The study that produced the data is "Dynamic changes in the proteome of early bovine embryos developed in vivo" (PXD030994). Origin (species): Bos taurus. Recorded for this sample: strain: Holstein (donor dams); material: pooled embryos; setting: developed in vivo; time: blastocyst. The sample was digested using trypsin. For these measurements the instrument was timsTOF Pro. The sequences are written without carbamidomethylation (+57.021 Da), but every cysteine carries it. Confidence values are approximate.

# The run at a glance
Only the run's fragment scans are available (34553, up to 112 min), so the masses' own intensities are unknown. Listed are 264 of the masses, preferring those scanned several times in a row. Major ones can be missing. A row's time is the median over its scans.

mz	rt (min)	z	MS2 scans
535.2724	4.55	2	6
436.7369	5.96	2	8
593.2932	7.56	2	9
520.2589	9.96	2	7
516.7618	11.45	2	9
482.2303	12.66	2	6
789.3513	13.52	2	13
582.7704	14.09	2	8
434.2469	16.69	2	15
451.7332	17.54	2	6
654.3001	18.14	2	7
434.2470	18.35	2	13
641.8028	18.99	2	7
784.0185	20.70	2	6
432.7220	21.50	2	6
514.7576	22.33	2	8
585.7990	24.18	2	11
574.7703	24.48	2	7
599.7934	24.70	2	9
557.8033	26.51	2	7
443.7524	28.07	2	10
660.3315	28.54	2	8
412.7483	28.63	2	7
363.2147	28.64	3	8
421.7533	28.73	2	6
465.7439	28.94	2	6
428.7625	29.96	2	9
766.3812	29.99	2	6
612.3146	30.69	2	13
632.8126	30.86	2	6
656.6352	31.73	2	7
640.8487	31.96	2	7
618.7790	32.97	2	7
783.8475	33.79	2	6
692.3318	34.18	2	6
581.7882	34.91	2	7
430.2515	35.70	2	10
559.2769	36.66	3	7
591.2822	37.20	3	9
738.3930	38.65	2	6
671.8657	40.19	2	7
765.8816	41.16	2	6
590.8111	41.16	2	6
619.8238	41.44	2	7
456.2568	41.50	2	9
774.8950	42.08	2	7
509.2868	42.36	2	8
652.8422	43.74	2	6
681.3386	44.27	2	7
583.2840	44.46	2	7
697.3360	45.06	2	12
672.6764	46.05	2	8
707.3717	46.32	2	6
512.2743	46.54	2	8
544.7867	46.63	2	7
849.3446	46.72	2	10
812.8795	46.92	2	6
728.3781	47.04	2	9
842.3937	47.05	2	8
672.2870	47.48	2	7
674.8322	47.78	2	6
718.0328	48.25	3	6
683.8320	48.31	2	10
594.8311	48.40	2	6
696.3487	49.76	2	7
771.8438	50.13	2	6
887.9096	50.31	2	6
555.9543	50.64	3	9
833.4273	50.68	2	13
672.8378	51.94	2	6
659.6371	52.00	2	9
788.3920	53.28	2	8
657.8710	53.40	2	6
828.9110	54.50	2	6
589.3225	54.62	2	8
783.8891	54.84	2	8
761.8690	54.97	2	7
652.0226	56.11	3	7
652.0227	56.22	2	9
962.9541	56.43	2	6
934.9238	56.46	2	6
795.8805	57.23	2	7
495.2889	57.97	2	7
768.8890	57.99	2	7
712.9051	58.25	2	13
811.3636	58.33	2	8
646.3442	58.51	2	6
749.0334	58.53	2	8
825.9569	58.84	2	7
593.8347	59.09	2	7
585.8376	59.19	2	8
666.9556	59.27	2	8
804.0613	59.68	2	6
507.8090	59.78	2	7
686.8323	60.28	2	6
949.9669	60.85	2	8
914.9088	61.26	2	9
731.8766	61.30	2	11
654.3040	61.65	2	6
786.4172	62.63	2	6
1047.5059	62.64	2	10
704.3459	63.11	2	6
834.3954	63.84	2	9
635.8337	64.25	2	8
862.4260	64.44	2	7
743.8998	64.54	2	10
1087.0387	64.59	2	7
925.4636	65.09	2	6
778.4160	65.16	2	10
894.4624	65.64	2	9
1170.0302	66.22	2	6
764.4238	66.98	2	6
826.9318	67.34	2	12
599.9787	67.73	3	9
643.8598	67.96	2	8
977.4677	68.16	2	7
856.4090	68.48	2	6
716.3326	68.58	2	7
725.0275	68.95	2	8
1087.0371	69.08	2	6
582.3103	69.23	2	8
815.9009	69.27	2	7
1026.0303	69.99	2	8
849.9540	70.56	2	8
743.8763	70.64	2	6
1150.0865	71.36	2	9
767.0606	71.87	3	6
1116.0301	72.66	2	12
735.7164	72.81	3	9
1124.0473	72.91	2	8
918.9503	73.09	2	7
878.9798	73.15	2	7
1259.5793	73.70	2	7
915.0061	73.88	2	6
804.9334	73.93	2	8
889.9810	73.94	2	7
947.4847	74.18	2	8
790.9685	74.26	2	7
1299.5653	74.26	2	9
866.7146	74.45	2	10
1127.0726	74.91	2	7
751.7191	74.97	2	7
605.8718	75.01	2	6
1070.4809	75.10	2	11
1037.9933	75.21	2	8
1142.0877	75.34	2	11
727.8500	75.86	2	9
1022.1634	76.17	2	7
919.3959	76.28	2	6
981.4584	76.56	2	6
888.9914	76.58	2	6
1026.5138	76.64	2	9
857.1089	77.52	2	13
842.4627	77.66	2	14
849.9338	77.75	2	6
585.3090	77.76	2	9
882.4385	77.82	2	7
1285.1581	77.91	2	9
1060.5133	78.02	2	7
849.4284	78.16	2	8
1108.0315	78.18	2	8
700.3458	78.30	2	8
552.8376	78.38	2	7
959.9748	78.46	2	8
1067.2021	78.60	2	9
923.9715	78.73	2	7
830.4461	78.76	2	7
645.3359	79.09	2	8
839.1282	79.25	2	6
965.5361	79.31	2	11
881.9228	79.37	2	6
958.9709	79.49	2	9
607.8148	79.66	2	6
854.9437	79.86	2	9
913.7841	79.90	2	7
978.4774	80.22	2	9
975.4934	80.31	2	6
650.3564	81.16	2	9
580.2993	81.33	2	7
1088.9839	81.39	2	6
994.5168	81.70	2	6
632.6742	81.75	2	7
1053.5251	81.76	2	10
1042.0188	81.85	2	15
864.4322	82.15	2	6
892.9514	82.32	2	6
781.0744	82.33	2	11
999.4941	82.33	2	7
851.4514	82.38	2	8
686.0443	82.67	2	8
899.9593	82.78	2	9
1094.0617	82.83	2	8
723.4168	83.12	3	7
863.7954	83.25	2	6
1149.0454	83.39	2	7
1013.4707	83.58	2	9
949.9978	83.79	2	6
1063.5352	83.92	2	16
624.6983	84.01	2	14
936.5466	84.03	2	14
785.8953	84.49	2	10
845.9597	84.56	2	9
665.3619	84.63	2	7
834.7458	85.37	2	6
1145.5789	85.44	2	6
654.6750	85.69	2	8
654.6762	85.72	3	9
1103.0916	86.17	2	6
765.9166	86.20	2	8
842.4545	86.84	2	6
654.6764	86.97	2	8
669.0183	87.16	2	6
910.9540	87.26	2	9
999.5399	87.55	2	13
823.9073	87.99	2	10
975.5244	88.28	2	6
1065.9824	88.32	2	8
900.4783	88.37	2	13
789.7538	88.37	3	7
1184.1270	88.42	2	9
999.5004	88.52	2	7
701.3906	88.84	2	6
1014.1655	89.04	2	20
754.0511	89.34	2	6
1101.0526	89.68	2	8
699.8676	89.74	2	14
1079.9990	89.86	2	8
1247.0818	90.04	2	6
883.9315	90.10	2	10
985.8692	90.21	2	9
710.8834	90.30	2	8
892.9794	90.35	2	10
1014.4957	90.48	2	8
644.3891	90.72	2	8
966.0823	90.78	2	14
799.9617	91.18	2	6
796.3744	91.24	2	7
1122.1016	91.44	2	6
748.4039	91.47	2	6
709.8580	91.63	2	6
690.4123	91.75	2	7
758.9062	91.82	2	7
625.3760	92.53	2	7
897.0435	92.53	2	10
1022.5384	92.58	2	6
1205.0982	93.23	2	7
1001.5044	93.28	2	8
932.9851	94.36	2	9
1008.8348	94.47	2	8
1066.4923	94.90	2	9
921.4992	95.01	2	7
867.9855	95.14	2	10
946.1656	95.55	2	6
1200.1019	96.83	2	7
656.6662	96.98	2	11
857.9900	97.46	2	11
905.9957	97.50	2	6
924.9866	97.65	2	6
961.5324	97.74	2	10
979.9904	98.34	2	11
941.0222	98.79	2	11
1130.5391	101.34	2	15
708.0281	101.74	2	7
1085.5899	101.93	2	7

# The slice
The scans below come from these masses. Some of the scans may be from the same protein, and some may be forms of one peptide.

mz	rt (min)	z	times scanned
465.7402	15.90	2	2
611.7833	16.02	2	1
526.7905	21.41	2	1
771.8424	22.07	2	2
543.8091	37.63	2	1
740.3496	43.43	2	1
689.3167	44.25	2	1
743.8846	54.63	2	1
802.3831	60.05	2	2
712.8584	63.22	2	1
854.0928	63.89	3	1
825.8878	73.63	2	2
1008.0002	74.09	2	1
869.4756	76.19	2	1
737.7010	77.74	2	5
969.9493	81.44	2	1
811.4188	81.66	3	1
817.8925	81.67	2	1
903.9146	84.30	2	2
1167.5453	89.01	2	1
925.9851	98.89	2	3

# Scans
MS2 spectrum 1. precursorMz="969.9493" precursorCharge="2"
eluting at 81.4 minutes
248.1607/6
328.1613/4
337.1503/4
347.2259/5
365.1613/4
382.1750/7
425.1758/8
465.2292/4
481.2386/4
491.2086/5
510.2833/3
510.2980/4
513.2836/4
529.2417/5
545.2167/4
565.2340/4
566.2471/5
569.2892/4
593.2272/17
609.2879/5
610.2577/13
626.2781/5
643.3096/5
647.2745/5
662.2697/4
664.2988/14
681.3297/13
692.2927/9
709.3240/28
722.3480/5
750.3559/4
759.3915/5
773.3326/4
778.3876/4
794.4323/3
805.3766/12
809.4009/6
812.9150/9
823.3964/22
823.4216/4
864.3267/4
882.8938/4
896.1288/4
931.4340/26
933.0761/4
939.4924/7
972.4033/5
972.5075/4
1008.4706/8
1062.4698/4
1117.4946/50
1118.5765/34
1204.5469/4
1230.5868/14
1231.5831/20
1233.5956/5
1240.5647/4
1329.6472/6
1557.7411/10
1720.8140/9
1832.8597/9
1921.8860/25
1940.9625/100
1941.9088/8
Peak identities:
248.1607  y2 +TK
347.2259  y3 +V
510.2833  y4 +Y
931.4340  y7 +YEE
1117.4946  y9 +GE
1230.5868  y10 +L
1329.6472  y11 +V
722.3480  y12²⁺ +N
1557.7411  y13 +N
1720.8140  y14 +Y
382.1750  b3 +AFY
610.2577  b5 +NN
709.3240  b6 +V
1008.4706  b9 +LGE
750.3559  y6-H2O
593.2272  b5-NH3
692.2927  b6-NH3
805.3766  b7-NH3
681.3297  a6
328.1613  int. NNV
425.1758  int. FYN
1231.5831  y10 13C
Shortlist:
#1 AFYNNVLGEYEEYVTK	firm
Source protein: Ornithine aminotransferase, mitochondrial (OAT, Q3ZCF5)

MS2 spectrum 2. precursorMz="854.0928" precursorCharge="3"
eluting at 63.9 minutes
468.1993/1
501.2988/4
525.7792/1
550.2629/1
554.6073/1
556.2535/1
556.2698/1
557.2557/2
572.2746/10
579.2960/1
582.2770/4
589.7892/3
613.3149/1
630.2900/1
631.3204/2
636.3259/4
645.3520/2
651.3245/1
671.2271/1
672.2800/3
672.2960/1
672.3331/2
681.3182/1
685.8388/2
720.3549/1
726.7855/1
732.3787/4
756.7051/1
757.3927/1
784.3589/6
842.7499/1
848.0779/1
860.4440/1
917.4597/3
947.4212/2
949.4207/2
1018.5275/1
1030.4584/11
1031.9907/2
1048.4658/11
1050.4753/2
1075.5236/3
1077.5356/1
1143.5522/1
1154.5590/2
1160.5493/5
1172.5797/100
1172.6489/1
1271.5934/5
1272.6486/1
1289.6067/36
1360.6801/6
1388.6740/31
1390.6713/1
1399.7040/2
Peak identities:
501.2988  y5
645.3520  y7 +GS
732.3787  y8 +S
860.4440  y9 +Q
917.4597  y10 +G
1075.5236  y12 +GT
1172.5797  y13 +P
636.3259  y14²⁺ +V
1399.7040  y15 +Q
556.2535  b5
784.3589  b7 +LD
947.4212  b8 +Y
1048.4658  b9 +T
1289.6067  b11 +LQ
1388.6740  b12 +V
1154.5590  y13-H2O
651.3245  b6-H2O
1030.4584  b9-H2O
572.2746  b10-H2O²⁺
1271.5934  b11-H2O
685.8388  b12-H2O²⁺
1360.6801  a12
848.0779  precursor-H2O³⁺
Shortlist:
#1 AHM[Oxidation]VTLDYTLQVPGTGQSGSPGLSK	firm
Source protein: Glycine N-methyltransferase (GNMT, A0ABI0P0W8)

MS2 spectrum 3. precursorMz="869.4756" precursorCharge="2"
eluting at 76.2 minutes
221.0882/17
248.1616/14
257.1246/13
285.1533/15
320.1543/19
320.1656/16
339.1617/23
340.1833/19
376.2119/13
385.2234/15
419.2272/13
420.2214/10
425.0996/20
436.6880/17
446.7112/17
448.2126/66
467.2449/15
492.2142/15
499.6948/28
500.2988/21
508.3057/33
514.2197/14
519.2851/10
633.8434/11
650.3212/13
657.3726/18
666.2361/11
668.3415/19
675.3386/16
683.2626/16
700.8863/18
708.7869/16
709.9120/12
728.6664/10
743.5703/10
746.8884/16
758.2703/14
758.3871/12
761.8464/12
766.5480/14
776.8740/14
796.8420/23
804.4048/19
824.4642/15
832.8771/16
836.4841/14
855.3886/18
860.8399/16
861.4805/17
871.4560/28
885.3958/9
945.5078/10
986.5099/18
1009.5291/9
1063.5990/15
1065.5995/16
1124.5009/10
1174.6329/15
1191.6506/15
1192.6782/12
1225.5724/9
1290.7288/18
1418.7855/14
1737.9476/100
Peak identities:
248.1616  y2 +TK
508.3057  y4 +FI
836.4841  y7 +TNI
1063.5990  y9 +QV
1191.6506  y10 +Q
1290.7288  y11 +V
1418.7855  y12 +Q
709.9120  y12²⁺
221.0882  b2 +YG
320.1656  b3 +V
448.2126  b4 +Q
675.3386  b6 +VQ
1174.6329  y10-NH3
700.8863  y12-H2O²⁺
986.5099  b9-NH3
420.2214  a4
285.1533  int. GVQ
Shortlist:
#1 YGVQVQQVTNIFITK	firm
Source protein: Ectonucleotide pyrophosphatase/phosphodiesterase family member 5 (ENPP5, F1N5W4)

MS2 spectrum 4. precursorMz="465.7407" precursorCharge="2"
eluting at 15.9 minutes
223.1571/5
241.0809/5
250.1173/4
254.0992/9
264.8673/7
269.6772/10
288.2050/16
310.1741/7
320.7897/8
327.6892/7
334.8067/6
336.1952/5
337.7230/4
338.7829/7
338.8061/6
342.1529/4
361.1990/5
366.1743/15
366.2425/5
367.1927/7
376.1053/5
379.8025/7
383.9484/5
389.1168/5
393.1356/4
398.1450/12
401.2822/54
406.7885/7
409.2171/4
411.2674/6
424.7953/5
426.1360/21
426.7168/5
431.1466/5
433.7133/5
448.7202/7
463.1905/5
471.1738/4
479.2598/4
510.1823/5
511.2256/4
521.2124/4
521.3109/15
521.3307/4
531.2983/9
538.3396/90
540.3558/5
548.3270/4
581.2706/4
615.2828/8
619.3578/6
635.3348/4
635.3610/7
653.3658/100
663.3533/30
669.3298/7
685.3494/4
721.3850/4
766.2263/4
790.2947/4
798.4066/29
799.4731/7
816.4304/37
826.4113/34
Peak identities:
401.2822  y3 +ILR
538.3396  y4 +H
269.6772  y4²⁺
653.3658  y5 +D
816.4304  y6 +Y
393.1356  b3 +NYD
521.3109  y4-NH3
635.3610  y5-H2O
376.1053  b3-NH3
250.1173  a2
366.1743  int. DHI
479.2598  int. DHIL
Shortlist:
#1 NYDHILR	firm
Source protein: Glycine N-methyltransferase (GNMT, A0ABI0P0W8)

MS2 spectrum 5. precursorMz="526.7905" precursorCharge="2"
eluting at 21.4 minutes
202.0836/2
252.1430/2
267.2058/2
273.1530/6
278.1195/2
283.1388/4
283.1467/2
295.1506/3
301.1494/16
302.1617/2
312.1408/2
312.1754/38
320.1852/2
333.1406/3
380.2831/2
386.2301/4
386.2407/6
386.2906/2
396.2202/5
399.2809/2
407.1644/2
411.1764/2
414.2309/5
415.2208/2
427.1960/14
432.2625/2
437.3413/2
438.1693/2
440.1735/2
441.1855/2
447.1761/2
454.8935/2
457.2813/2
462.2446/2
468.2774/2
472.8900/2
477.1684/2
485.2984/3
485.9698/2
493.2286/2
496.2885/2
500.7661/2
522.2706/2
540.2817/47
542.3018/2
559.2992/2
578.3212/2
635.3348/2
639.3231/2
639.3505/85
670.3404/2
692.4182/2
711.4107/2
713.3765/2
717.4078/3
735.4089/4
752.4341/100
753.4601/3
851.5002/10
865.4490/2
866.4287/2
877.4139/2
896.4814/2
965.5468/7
Peak identities:
312.1754  y2 +HR
427.1960  y3 +D
540.2817  y4 +I
639.3505  y5 +V
320.1852  y5²⁺
752.4341  y6 +L
851.5002  y7 +V
965.5468  y9 +GG
202.0836  b3 +SGG
301.1494  b4 +V
414.2309  b5 +L
295.1506  y2-NH3
522.2706  y4-H2O
735.4089  y6-NH3
283.1388  b4-H2O
396.2202  b5-H2O
273.1530  a4
Shortlist:
#1 SGGVLVIDHR	firm
Source protein: Glycine N-methyltransferase (GNMT, A0ABI0P0W8)

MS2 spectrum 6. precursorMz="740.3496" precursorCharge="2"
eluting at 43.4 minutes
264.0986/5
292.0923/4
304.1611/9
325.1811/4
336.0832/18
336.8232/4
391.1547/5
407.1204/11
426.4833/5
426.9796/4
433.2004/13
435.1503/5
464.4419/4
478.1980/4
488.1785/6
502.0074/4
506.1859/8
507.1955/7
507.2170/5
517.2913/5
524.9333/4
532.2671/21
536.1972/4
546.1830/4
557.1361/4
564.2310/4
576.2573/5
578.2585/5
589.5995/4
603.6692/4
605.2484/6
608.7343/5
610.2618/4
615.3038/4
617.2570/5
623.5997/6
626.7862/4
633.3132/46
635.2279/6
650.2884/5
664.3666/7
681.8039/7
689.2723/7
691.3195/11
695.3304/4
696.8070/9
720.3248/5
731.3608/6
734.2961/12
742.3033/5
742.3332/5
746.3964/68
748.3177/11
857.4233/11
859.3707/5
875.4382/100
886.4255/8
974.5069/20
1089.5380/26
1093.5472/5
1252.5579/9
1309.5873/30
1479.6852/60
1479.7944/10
Peak identities:
633.3132  y6
746.3964  y7 +L
875.4382  y8 +E
605.2484  b5
734.2961  b6 +E
615.3038  y6-H2O
857.4233  y8-H2O
681.8039  y12-H2O²⁺
1479.6852  precursor
506.1859  int. TM[Oxidation]QE
Shortlist:
#1 VTM[Oxidation]QEELEGAQTK	good
Source protein: Solute carrier family 22, member 10 (SLC22A10, F1N425)

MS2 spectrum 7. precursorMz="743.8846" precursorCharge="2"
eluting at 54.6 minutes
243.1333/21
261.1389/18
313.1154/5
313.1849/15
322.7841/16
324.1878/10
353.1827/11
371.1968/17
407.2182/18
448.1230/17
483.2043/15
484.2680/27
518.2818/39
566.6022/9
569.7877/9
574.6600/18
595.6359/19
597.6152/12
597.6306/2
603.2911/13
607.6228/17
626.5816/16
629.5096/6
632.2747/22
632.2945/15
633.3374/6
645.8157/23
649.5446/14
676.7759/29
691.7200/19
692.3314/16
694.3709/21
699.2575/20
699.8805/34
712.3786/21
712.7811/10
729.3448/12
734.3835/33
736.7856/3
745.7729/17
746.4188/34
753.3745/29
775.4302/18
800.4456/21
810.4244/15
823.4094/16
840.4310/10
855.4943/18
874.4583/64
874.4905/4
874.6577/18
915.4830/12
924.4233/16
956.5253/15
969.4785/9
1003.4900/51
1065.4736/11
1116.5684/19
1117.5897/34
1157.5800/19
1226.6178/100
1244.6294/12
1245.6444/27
Peak identities:
518.2818  y5
874.4583  y8 +ELN
1003.4900  y9 +E
1116.5684  y10 +L
1244.6294  y11 +Q
243.1333  b2 +LE
371.1968  b3 +Q
484.2680  b4 +L
969.4785  b8
1226.6178  b11 +LSG
353.1827  b3-H2O
Shortlist:
#1 LEQLEELNLSGNK	firm
Source protein: PH domain and leucine rich repeat protein phosphatase 2 (PHLPP2, E1BMD4)

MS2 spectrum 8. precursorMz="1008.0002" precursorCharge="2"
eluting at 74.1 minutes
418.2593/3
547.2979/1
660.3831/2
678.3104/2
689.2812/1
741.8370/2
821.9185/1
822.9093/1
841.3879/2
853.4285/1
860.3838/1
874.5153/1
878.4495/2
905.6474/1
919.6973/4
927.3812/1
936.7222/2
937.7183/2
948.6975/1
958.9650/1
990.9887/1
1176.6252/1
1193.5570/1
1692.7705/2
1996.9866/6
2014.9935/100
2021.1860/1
Peak identities:
418.2593  y4
547.2979  y5 +E
660.3831  y6 +L
874.5153  y8 +TL
821.9185  y15²⁺
878.4495  y16²⁺ +I
927.3812  b8
678.3104  b12²⁺
841.3879  b15-NH3²⁺
2014.9935  precursor
Shortlist:
#1 VCINSEHSVDTLLETLGK	good
Source protein: Copper transport protein ATOX1 (ATOX1, Q3T0E0)

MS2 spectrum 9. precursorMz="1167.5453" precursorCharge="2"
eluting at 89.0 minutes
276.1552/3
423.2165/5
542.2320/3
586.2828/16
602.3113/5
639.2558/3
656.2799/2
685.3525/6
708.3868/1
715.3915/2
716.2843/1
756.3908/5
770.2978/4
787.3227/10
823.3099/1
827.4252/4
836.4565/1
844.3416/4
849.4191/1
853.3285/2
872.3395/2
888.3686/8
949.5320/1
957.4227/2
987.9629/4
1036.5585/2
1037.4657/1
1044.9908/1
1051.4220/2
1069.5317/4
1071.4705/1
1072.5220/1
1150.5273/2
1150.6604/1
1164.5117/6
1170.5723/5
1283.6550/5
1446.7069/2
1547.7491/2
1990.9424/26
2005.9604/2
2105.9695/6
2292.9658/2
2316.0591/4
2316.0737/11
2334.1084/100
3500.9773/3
Peak identities:
276.1552  y2 +EK
423.2165  y3 +F
586.2828  y4 +Y
685.3525  y5 +V
756.3908  y6 +A
827.4252  y7 +A
1069.5317  y9 +NQ
1170.5723  y10 +T
1283.6550  y11 +I
1446.7069  y12 +Y
1547.7491  y13 +T
1990.9424  y17
2105.9695  y18 +D
542.2320  b5
656.2799  b6 +N
787.3227  b7 +M
888.3686  b8 +T
1051.4220  b9 +Y
1164.5117  b10 +I
1044.9908  y18-NH3²⁺
639.2558  b6-NH3
770.2978  b7-NH3
Shortlist:
#1 DLDPTNMTYITNQAAVYFEK	firm
Source protein: Stress-induced-phosphoprotein 1 (STIP1, Q3ZBZ8)

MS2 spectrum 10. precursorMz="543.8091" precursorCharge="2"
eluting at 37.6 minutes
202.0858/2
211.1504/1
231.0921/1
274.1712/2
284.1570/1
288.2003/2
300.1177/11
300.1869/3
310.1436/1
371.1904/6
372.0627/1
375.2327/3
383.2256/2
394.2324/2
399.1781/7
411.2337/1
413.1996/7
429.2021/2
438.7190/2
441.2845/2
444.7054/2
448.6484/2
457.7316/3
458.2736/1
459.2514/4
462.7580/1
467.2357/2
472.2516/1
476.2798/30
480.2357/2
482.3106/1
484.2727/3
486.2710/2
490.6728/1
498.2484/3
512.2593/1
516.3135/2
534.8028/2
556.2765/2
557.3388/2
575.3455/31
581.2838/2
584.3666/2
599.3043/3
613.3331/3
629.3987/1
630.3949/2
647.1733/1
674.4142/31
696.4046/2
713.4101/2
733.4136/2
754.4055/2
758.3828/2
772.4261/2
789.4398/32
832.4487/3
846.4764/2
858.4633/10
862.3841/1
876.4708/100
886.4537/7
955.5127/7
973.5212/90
Peak identities:
375.2327  y3 +TVR
476.2798  y4 +T
575.3455  y5 +V
674.4142  y6 +V
789.4398  y7 +D
876.4708  y8 +S
973.5212  y9 +P
413.1996  b4
459.2514  y4-NH3
557.3388  y5-H2O
858.4633  y8-H2O
955.5127  y9-H2O
534.8028  precursor-H2O²⁺
300.1177  int. PSD
300.1869  int. VVT
498.2484  int. PSDVV
Shortlist:
#1 LPSDVVTTVR	firm
Source protein: Ornithine aminotransferase, mitochondrial (OAT, Q3ZCF5)

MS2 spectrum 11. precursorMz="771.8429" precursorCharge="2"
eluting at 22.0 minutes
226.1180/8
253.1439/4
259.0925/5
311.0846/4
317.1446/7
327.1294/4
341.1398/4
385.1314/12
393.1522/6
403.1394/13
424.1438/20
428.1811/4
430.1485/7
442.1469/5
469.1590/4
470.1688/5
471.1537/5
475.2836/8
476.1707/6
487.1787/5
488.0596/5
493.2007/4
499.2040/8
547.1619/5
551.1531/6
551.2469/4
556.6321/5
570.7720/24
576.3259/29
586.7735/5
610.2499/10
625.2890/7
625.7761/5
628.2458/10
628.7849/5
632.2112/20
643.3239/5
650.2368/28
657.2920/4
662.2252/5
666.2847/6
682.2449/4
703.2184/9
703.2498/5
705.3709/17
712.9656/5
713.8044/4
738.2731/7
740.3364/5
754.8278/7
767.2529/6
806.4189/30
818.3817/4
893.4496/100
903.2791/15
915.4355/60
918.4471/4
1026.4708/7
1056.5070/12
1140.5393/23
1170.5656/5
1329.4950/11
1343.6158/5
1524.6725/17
Peak identities:
475.2836  y5
576.3259  y6 +T
705.3709  y7 +E
806.4189  y8 +T
893.4496  y9 +S
1056.5070  y10 +Y
1170.5656  y11 +N
259.0925  b2 +EE
487.1787  b4 +NN
650.2368  b5 +Y
469.1590  b4-H2O
317.1446  int. TSGA
Shortlist:
#1 EENNYSTETSGALK	firm
Source protein: BMS1 ribosome biogenesis factor (BMS1, E1BPP2)
Another precursor seems to contribute: EASDPQPEEADGGLK [z=2] - b4 403.1394, y8 818.3817, y9 915.4355, y11 1140.5393

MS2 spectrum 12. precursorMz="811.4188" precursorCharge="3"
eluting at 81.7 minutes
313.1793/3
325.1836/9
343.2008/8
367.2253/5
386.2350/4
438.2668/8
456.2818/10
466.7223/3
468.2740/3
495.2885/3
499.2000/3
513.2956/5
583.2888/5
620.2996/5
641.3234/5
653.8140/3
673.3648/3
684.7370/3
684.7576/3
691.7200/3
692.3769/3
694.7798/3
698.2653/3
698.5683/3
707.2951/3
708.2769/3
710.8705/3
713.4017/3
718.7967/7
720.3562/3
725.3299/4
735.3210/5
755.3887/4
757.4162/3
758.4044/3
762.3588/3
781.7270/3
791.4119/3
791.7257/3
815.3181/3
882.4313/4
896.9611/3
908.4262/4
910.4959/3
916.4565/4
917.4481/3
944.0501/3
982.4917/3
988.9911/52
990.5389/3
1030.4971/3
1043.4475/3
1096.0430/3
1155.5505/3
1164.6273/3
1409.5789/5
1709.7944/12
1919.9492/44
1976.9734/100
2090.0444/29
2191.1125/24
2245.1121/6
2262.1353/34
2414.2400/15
Peak identities:
916.4565  y7
1030.4971  y8 +N
762.3588  y13²⁺
1709.7944  y15 +SV
1919.9492  y17 +PI
1976.9734  y18 +G
988.9911  y18²⁺
2090.0444  y19 +L
2191.1125  y20 +T
1096.0430  y20²⁺
2262.1353  y21 +A
343.2008  b4
456.2818  b5 +L
513.2956  b6 +G
2245.1121  y21-NH3
325.1836  b4-H2O
438.2668  b5-H2O
495.2885  b6-H2O
Shortlist:
#1 AVATLGPISVAVDAHNPSFQFYK	good
Source protein: Cathepsin L (CTSL, A0A3S5ZPJ8)

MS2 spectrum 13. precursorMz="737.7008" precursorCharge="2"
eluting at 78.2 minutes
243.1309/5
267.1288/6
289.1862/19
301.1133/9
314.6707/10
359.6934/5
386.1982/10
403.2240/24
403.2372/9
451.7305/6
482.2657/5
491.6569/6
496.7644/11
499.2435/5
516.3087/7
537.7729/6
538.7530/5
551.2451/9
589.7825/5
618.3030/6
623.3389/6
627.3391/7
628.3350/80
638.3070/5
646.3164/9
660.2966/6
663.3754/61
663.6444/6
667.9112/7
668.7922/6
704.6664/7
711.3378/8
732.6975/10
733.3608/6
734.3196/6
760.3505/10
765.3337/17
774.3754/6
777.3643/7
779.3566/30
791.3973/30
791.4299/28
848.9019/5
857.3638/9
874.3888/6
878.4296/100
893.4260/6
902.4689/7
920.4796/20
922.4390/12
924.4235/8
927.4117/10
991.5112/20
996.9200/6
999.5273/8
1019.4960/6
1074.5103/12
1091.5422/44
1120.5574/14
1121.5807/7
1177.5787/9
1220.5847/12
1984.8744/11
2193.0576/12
Peak identities: none made
Shortlist: no reliable match
Seems to contain ions of: LGEHNIDVLEGNEQFINAAK [z=3] - y3 289.1862, y8 920.4796, y10 1091.5422, b10 1120.5574, b11 1177.5787, y11 1220.5847

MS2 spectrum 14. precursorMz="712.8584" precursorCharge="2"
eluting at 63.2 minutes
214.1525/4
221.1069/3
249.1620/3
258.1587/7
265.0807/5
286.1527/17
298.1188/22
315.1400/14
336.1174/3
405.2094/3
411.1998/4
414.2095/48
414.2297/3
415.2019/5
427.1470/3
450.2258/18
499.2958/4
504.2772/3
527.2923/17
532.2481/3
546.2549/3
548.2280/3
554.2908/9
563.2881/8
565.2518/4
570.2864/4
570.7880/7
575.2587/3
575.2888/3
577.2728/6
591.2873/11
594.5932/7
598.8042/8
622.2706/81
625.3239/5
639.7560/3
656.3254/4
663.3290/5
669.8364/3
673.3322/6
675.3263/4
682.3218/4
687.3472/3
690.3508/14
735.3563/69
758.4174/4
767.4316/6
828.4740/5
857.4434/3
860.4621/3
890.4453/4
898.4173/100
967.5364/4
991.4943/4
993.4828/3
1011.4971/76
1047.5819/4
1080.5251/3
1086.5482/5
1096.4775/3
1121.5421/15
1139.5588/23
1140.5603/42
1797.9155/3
Peak identities:
450.2258  y4
565.2518  y5 +D
622.2706  y6 +G
735.3563  y7 +I
898.4173  y8 +Y
1011.4971  y9 +L
1139.5588  y10 +Q
570.2864  y10²⁺
286.1527  b2 +VW
414.2095  b3 +Q
527.2923  b4 +L
690.3508  b5 +Y
860.4621  b7 +IG
548.2280  y5-NH3
993.4828  y9-H2O
1121.5421  y10-H2O
673.3322  b5-NH3
258.1587  a2
499.2958  a4
315.1400  int. WQ
405.2094  int. QLY
591.2873  int. WQLY
Shortlist:
#1 VWQLYIGDTSSR	firm
Source protein: Glycine N-methyltransferase (GNMT, A0ABI0P0W8)

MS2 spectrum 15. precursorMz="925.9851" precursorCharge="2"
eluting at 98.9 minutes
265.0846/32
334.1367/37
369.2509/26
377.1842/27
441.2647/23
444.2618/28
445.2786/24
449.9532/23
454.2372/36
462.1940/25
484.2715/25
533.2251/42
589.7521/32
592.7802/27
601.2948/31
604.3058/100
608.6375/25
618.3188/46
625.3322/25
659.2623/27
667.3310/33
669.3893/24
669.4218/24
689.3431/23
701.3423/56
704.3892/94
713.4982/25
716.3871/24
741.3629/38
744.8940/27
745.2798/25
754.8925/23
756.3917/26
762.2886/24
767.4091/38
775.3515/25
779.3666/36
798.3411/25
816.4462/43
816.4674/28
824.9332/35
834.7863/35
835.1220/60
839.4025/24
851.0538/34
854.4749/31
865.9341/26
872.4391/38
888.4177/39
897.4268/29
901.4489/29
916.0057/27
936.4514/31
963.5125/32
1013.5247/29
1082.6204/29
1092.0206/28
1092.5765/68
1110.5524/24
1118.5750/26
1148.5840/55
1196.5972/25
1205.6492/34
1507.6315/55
Peak identities:
604.3058  y5
816.4674  y7 +LV
963.5125  y8 +F
1092.5765  y9 +E
1205.6492  y10 +L
334.1367  b3 +AFD
462.1940  b4 +Q
533.2251  b5 +A
1148.5840  b10
Shortlist:
#1 AFDQALLEFLVCPLSK	firm
Source protein: Protein preY, mitochondrial (PREY, Q2T9V7)

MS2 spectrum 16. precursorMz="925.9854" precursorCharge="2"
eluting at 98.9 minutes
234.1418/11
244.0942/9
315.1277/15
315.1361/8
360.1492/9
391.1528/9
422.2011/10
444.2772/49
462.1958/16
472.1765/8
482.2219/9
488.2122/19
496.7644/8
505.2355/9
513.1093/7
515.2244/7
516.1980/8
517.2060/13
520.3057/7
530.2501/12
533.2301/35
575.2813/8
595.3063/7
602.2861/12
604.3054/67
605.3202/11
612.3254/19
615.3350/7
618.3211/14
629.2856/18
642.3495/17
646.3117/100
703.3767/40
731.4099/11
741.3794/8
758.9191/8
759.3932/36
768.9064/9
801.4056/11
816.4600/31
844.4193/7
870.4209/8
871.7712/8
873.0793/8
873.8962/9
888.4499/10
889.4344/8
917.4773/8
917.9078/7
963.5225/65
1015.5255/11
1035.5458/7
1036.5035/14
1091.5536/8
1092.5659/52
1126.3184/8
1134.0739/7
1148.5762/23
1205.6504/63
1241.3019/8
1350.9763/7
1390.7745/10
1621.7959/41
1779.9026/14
Same precursor as scan 15 and at about the same time. Recurring here: scan 15's b4, b5, b10, y5, y7, y8, y9 and y10.
Peak identities:
234.1418  y2 +SK
444.2772  y4 +PL
604.3054  y5 +C
703.3767  y6 +V
816.4600  y7 +L
963.5225  y8 +F
1092.5659  y9 +E
1205.6504  y10 +L
1779.9026  y15
462.1958  b4
533.2301  b5 +A
646.3117  b6 +L
759.3932  b7 +L
888.4499  b8 +E
1148.5762  b10 +FL
515.2244  b5-H2O
516.1980  b5-NH3
629.2856  b6-NH3
741.3794  b7-H2O
870.4209  b8-H2O
505.2355  a5
618.3211  a6
917.4773  precursor-NH3²⁺
315.1277  int. DQA
Shortlist:
#1 AFDQALLEFLVCPLSK	firm
Source protein: Protein preY, mitochondrial (PREY, Q2T9V7)

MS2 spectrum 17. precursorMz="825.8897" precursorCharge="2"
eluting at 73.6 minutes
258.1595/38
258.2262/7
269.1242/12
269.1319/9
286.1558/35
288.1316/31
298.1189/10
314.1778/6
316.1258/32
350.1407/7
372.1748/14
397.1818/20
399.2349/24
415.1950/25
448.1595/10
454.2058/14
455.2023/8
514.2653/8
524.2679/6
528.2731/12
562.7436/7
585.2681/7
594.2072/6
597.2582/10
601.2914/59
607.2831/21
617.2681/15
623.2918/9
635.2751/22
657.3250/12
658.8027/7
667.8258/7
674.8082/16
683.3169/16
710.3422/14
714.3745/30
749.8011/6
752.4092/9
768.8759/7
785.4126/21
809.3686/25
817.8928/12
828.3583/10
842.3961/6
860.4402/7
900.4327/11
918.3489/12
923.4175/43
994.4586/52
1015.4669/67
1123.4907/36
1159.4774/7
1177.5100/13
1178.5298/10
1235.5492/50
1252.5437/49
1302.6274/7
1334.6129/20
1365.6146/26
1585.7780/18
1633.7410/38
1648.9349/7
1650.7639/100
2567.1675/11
Peak identities:
623.2918  y5
809.3686  y6 +W
923.4175  y7 +N
994.4586  y8 +A
1123.4907  y9 +E
1252.5437  y10 +E
1365.6146  y11 +I
683.3169  y11²⁺
286.1558  b2 +WV
399.2349  b3 +I
528.2731  b4 +E
657.3250  b5 +E
842.3961  b7 +AN
674.8082  y11-NH3²⁺
710.3422  b6-H2O
258.1595  a2
1650.7639  precursor
372.1748  int. IEE
448.1595  int. NWM[Oxidation]
Shortlist:
#1 WVIEEANWM[Oxidation]TLDK	firm
Source protein: Glycine N-methyltransferase (GNMT, A0ABI0P0W8)
Another precursor seems to contribute: EWVGYDDAISFGYK [z=2] - b2 316.1258, b3 415.1950, y5 601.2914, b5 635.2751, y6 714.3745, y7 785.4126, y8 900.4327, y9 1015.4669, y10 1178.5298, y11 1235.5492, y12 1334.6129

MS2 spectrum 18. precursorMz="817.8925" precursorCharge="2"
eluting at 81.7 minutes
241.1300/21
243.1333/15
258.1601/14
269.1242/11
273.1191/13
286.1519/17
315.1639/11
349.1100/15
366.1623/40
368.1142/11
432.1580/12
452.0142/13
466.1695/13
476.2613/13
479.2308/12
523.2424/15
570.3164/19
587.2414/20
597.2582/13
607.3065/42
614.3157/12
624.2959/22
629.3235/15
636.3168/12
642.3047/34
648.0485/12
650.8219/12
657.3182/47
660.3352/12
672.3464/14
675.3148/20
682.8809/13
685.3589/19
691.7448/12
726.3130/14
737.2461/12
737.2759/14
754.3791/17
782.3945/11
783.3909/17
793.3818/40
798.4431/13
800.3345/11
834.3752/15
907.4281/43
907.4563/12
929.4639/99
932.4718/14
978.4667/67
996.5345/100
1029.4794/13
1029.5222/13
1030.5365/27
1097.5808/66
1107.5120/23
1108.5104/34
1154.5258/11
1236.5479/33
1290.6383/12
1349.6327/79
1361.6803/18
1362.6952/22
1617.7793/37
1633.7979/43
Compared with scan 17, this peptide measures about 15.99 Da lighter. Recurring here: scan 17's b2 and b5. Shifted by that mass: scan 17's y5 to 607.3065, y6 to 793.3818, y7 to 907.4281, y8 to 978.4667, y9 to 1107.5120.
Peak identities:
476.2613  y4
607.3065  y5 +M
793.3818  y6 +W
907.4281  y7 +N
978.4667  y8 +A
1107.5120  y9 +E
1236.5479  y10 +E
1349.6327  y11 +I
675.3148  y11²⁺
286.1519  b2 +WV
657.3182  b5 +IEE
258.1601  a2
629.3235  a5
Shortlist:
#1 WVIEEANWMTLDK	firm
Source protein: Glycine N-methyltransferase (GNMT, A0ABI0P0W8)

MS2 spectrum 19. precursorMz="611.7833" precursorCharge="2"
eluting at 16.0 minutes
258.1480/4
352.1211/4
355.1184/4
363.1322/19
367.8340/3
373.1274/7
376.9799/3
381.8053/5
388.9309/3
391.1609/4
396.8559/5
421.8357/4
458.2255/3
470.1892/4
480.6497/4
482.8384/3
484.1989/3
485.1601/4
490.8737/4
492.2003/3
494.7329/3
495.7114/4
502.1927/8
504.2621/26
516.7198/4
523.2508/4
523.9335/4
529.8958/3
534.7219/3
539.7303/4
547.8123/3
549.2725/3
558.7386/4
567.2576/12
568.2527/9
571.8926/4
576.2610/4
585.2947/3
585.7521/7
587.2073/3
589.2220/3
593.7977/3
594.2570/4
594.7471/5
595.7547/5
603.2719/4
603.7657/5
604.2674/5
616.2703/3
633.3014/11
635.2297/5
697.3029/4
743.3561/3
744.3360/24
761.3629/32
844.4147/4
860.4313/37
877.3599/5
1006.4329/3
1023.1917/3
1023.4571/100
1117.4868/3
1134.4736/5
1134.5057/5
Peak identities:
504.2621  y4
633.3014  y5 +E
761.3629  y6 +Q
860.4313  y7 +V
1023.4571  y8 +M[Dioxidation]
576.2610  y9²⁺ +Q
363.1322  b3 +AQM[Dioxidation]
616.2703  y5-NH3
743.3561  y6-H2O
744.3360  y6-NH3
1006.4329  y8-NH3
1134.5057  y9-NH3
567.2576  y9-H2O²⁺
603.2719  precursor-NH3²⁺
391.1609  int. QM[Dioxidation]V
Shortlist:
#1 AQM[Dioxidation]VQEDLEK	good
Source protein: Moesin (MSN, Q2HJ49)

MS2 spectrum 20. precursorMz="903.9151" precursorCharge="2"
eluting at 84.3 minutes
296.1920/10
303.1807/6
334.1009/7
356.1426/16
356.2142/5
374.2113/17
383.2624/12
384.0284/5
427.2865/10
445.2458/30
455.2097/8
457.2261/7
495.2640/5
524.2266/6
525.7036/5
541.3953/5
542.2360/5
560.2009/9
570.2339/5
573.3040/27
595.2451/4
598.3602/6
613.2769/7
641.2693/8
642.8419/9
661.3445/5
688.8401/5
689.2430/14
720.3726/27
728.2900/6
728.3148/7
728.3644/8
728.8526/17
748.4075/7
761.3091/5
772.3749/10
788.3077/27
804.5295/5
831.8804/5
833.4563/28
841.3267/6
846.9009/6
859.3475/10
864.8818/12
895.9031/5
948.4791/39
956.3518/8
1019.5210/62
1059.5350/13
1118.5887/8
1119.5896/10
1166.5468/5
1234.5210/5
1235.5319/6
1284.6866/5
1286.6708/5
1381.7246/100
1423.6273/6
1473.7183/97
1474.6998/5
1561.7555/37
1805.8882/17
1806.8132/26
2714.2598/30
Peak identities:
303.1807  y2 +QR
374.2113  y3 +A
445.2458  y4 +A
573.3040  y5 +Q
720.3726  y6 +F
833.4563  y7 +L
948.4791  y8 +D
1019.5210  y9 +A
1118.5887  y10 +V
688.8401  y12²⁺ +EE
1473.7183  y13 +P
334.1009  b3 +DMS
560.2009  b5 +PE
689.2430  b6 +E
788.3077  b7 +V
859.3475  b8 +A
1234.5210  b11 +DLF
728.3644  y13-H2O²⁺
728.8526  y13-NH3²⁺
772.3749  y14-NH3²⁺
841.3267  b8-H2O
956.3518  b9-H2O
1806.8132  precursor
356.1426  int. PEE
455.2097  int. PEEV
641.2693  int. PEEVAD
1119.5896  y10 13C
1235.5319  b11 13C
Shortlist:
#1 DMSPEEVADLFQAAQR	firm
Source protein: Bis(5'-adenosyl)-triphosphatase (FHIT, Q1KZG4)

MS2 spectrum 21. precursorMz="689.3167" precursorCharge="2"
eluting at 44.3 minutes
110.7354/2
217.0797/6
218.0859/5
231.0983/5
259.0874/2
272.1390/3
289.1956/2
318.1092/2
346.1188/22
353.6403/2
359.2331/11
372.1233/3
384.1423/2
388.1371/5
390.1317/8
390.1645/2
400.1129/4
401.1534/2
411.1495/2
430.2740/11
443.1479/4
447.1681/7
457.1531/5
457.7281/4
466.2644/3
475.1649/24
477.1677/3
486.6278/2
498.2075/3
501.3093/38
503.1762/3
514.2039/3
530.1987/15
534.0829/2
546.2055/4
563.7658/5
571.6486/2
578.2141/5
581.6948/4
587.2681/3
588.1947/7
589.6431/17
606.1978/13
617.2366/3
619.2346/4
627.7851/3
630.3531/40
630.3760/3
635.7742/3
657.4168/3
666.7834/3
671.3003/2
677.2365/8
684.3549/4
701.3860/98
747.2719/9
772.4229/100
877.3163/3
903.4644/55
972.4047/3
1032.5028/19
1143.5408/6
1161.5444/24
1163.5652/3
Peak identities:
359.2331  y3 +ALR
430.2740  y4 +A
501.3093  y5 +A
630.3531  y6 +E
701.3860  y7 +A
772.4229  y8 +A
903.4644  y9 +M
1032.5028  y10 +E
1161.5444  y11 +E
217.0797  b2 +SE
346.1188  b3 +E
475.1649  b4 +E
606.1978  b5 +M
677.2365  b6 +A
877.3163  b8 +AE
684.3549  y7-NH3
1143.5408  y11-H2O
457.1531  b4-H2O
588.1947  b5-H2O
447.1681  a4
259.0874  int. EE
390.1317  int. EEM
Shortlist:
#1 SEEEMAAEAAALR	firm
Source protein: Bis(5'-adenosyl)-triphosphatase (FHIT, Q1KZG4)

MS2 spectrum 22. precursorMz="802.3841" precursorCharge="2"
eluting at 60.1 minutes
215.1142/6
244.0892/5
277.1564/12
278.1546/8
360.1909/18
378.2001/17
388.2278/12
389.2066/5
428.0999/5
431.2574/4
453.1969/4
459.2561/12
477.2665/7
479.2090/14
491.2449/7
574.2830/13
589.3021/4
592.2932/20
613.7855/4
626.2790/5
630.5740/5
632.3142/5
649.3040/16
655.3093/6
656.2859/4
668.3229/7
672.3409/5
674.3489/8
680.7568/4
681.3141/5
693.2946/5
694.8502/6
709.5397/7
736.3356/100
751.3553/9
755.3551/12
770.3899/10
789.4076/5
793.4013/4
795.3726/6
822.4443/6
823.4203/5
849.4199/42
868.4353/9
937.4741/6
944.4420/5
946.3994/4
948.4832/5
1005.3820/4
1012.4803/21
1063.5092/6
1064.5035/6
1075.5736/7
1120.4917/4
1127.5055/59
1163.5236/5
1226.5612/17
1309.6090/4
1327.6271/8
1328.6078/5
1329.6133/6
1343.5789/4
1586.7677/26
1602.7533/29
Peak identities:
388.2278  y4
649.3040  y6 +NM[Oxidation]
736.3356  y7 +S
849.4199  y8 +L
1012.4803  y9 +Y
1127.5055  y10 +D
613.7855  y11²⁺ +V
1327.6271  y12 +T
378.2001  b3 +LYT
477.2665  b4 +V
592.2932  b5 +D
755.3551  b6 +Y
868.4353  b7 +L
215.1142  y2-NH3
672.3409  y7-CH4SO
948.4832  y9-CH4SO
1063.5092  y10-CH4SO
1309.6090  y12-H2O
655.3093  y12-H2O²⁺
360.1909  b3-H2O
459.2561  b4-H2O
574.2830  b5-H2O
770.3899  precursor-CH4SO²⁺
479.2090  int. YTVD
491.2449  int. VDYL
1064.5035  y10-CH4SO 13C
Shortlist:
#1 LYTVDYLSNM[Oxidation]VGGR	firm
Source protein: Bleomycin hydrolase (BLMH, A0AAA9S1Z8)

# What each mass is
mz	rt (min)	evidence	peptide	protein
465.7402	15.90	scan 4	NYDHILR	GNMT
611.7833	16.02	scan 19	AQM[Dioxidation]VQEDLEK	MSN
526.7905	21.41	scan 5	SGGVLVIDHR	GNMT
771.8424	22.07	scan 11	EENNYSTETSGALK	BMS1
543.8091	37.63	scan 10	LPSDVVTTVR	OAT
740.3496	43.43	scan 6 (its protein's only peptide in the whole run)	VTM[Oxidation]QEELEGAQTK	SLC22A10 (rests on one peptide)
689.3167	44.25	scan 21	SEEEMAAEAAALR	FHIT
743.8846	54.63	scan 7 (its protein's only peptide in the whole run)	LEQLEELNLSGNK	PHLPP2 (rests on one peptide)
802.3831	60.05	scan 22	LYTVDYLSNM[Oxidation]VGGR	BLMH
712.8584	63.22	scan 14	VWQLYIGDTSSR	GNMT
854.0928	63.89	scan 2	AHM[Oxidation]VTLDYTLQVPGTGQSGSPGLSK	GNMT
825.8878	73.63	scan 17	WVIEEANWM[Oxidation]TLDK	GNMT
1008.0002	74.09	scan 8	VCINSEHSVDTLLETLGK	ATOX1
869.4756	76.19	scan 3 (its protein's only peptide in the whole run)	YGVQVQQVTNIFITK	ENPP5 (rests on one peptide)
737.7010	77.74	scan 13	unlabelled	-
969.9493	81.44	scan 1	AFYNNVLGEYEEYVTK	OAT
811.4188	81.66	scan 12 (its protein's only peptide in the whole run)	AVATLGPISVAVDAHNPSFQFYK	CTSL (rests on one peptide)
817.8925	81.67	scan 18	WVIEEANWMTLDK	GNMT
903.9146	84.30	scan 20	DMSPEEVADLFQAAQR	FHIT
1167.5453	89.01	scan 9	DLDPTNMTYITNQAAVYFEK	STIP1
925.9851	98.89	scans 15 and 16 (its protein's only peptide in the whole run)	AFDQALLEFLVCPLSK	PREY (rests on one peptide)

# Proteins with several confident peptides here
- Scans 1 and 10: 2 peptides of Ornithine aminotransferase, mitochondrial (OAT, Q3ZCF5). These scans cover residues 114-129 and 363-372 of its 439 residues.
- Scans 2, 4, 5, 14, 17 and 18: 5 peptides of Glycine N-methyltransferase (GNMT, A0ABI0P0W8). These scans cover residues 47-58, 128-140, 186-202 and 233-257 of its 312 residues.
- Scans 20 and 21: 2 peptides of Bis(5'-adenosyl)-triphosphatase (FHIT, Q1KZG4). These scans cover residues 49-64 and 133-145 of its 149 residues.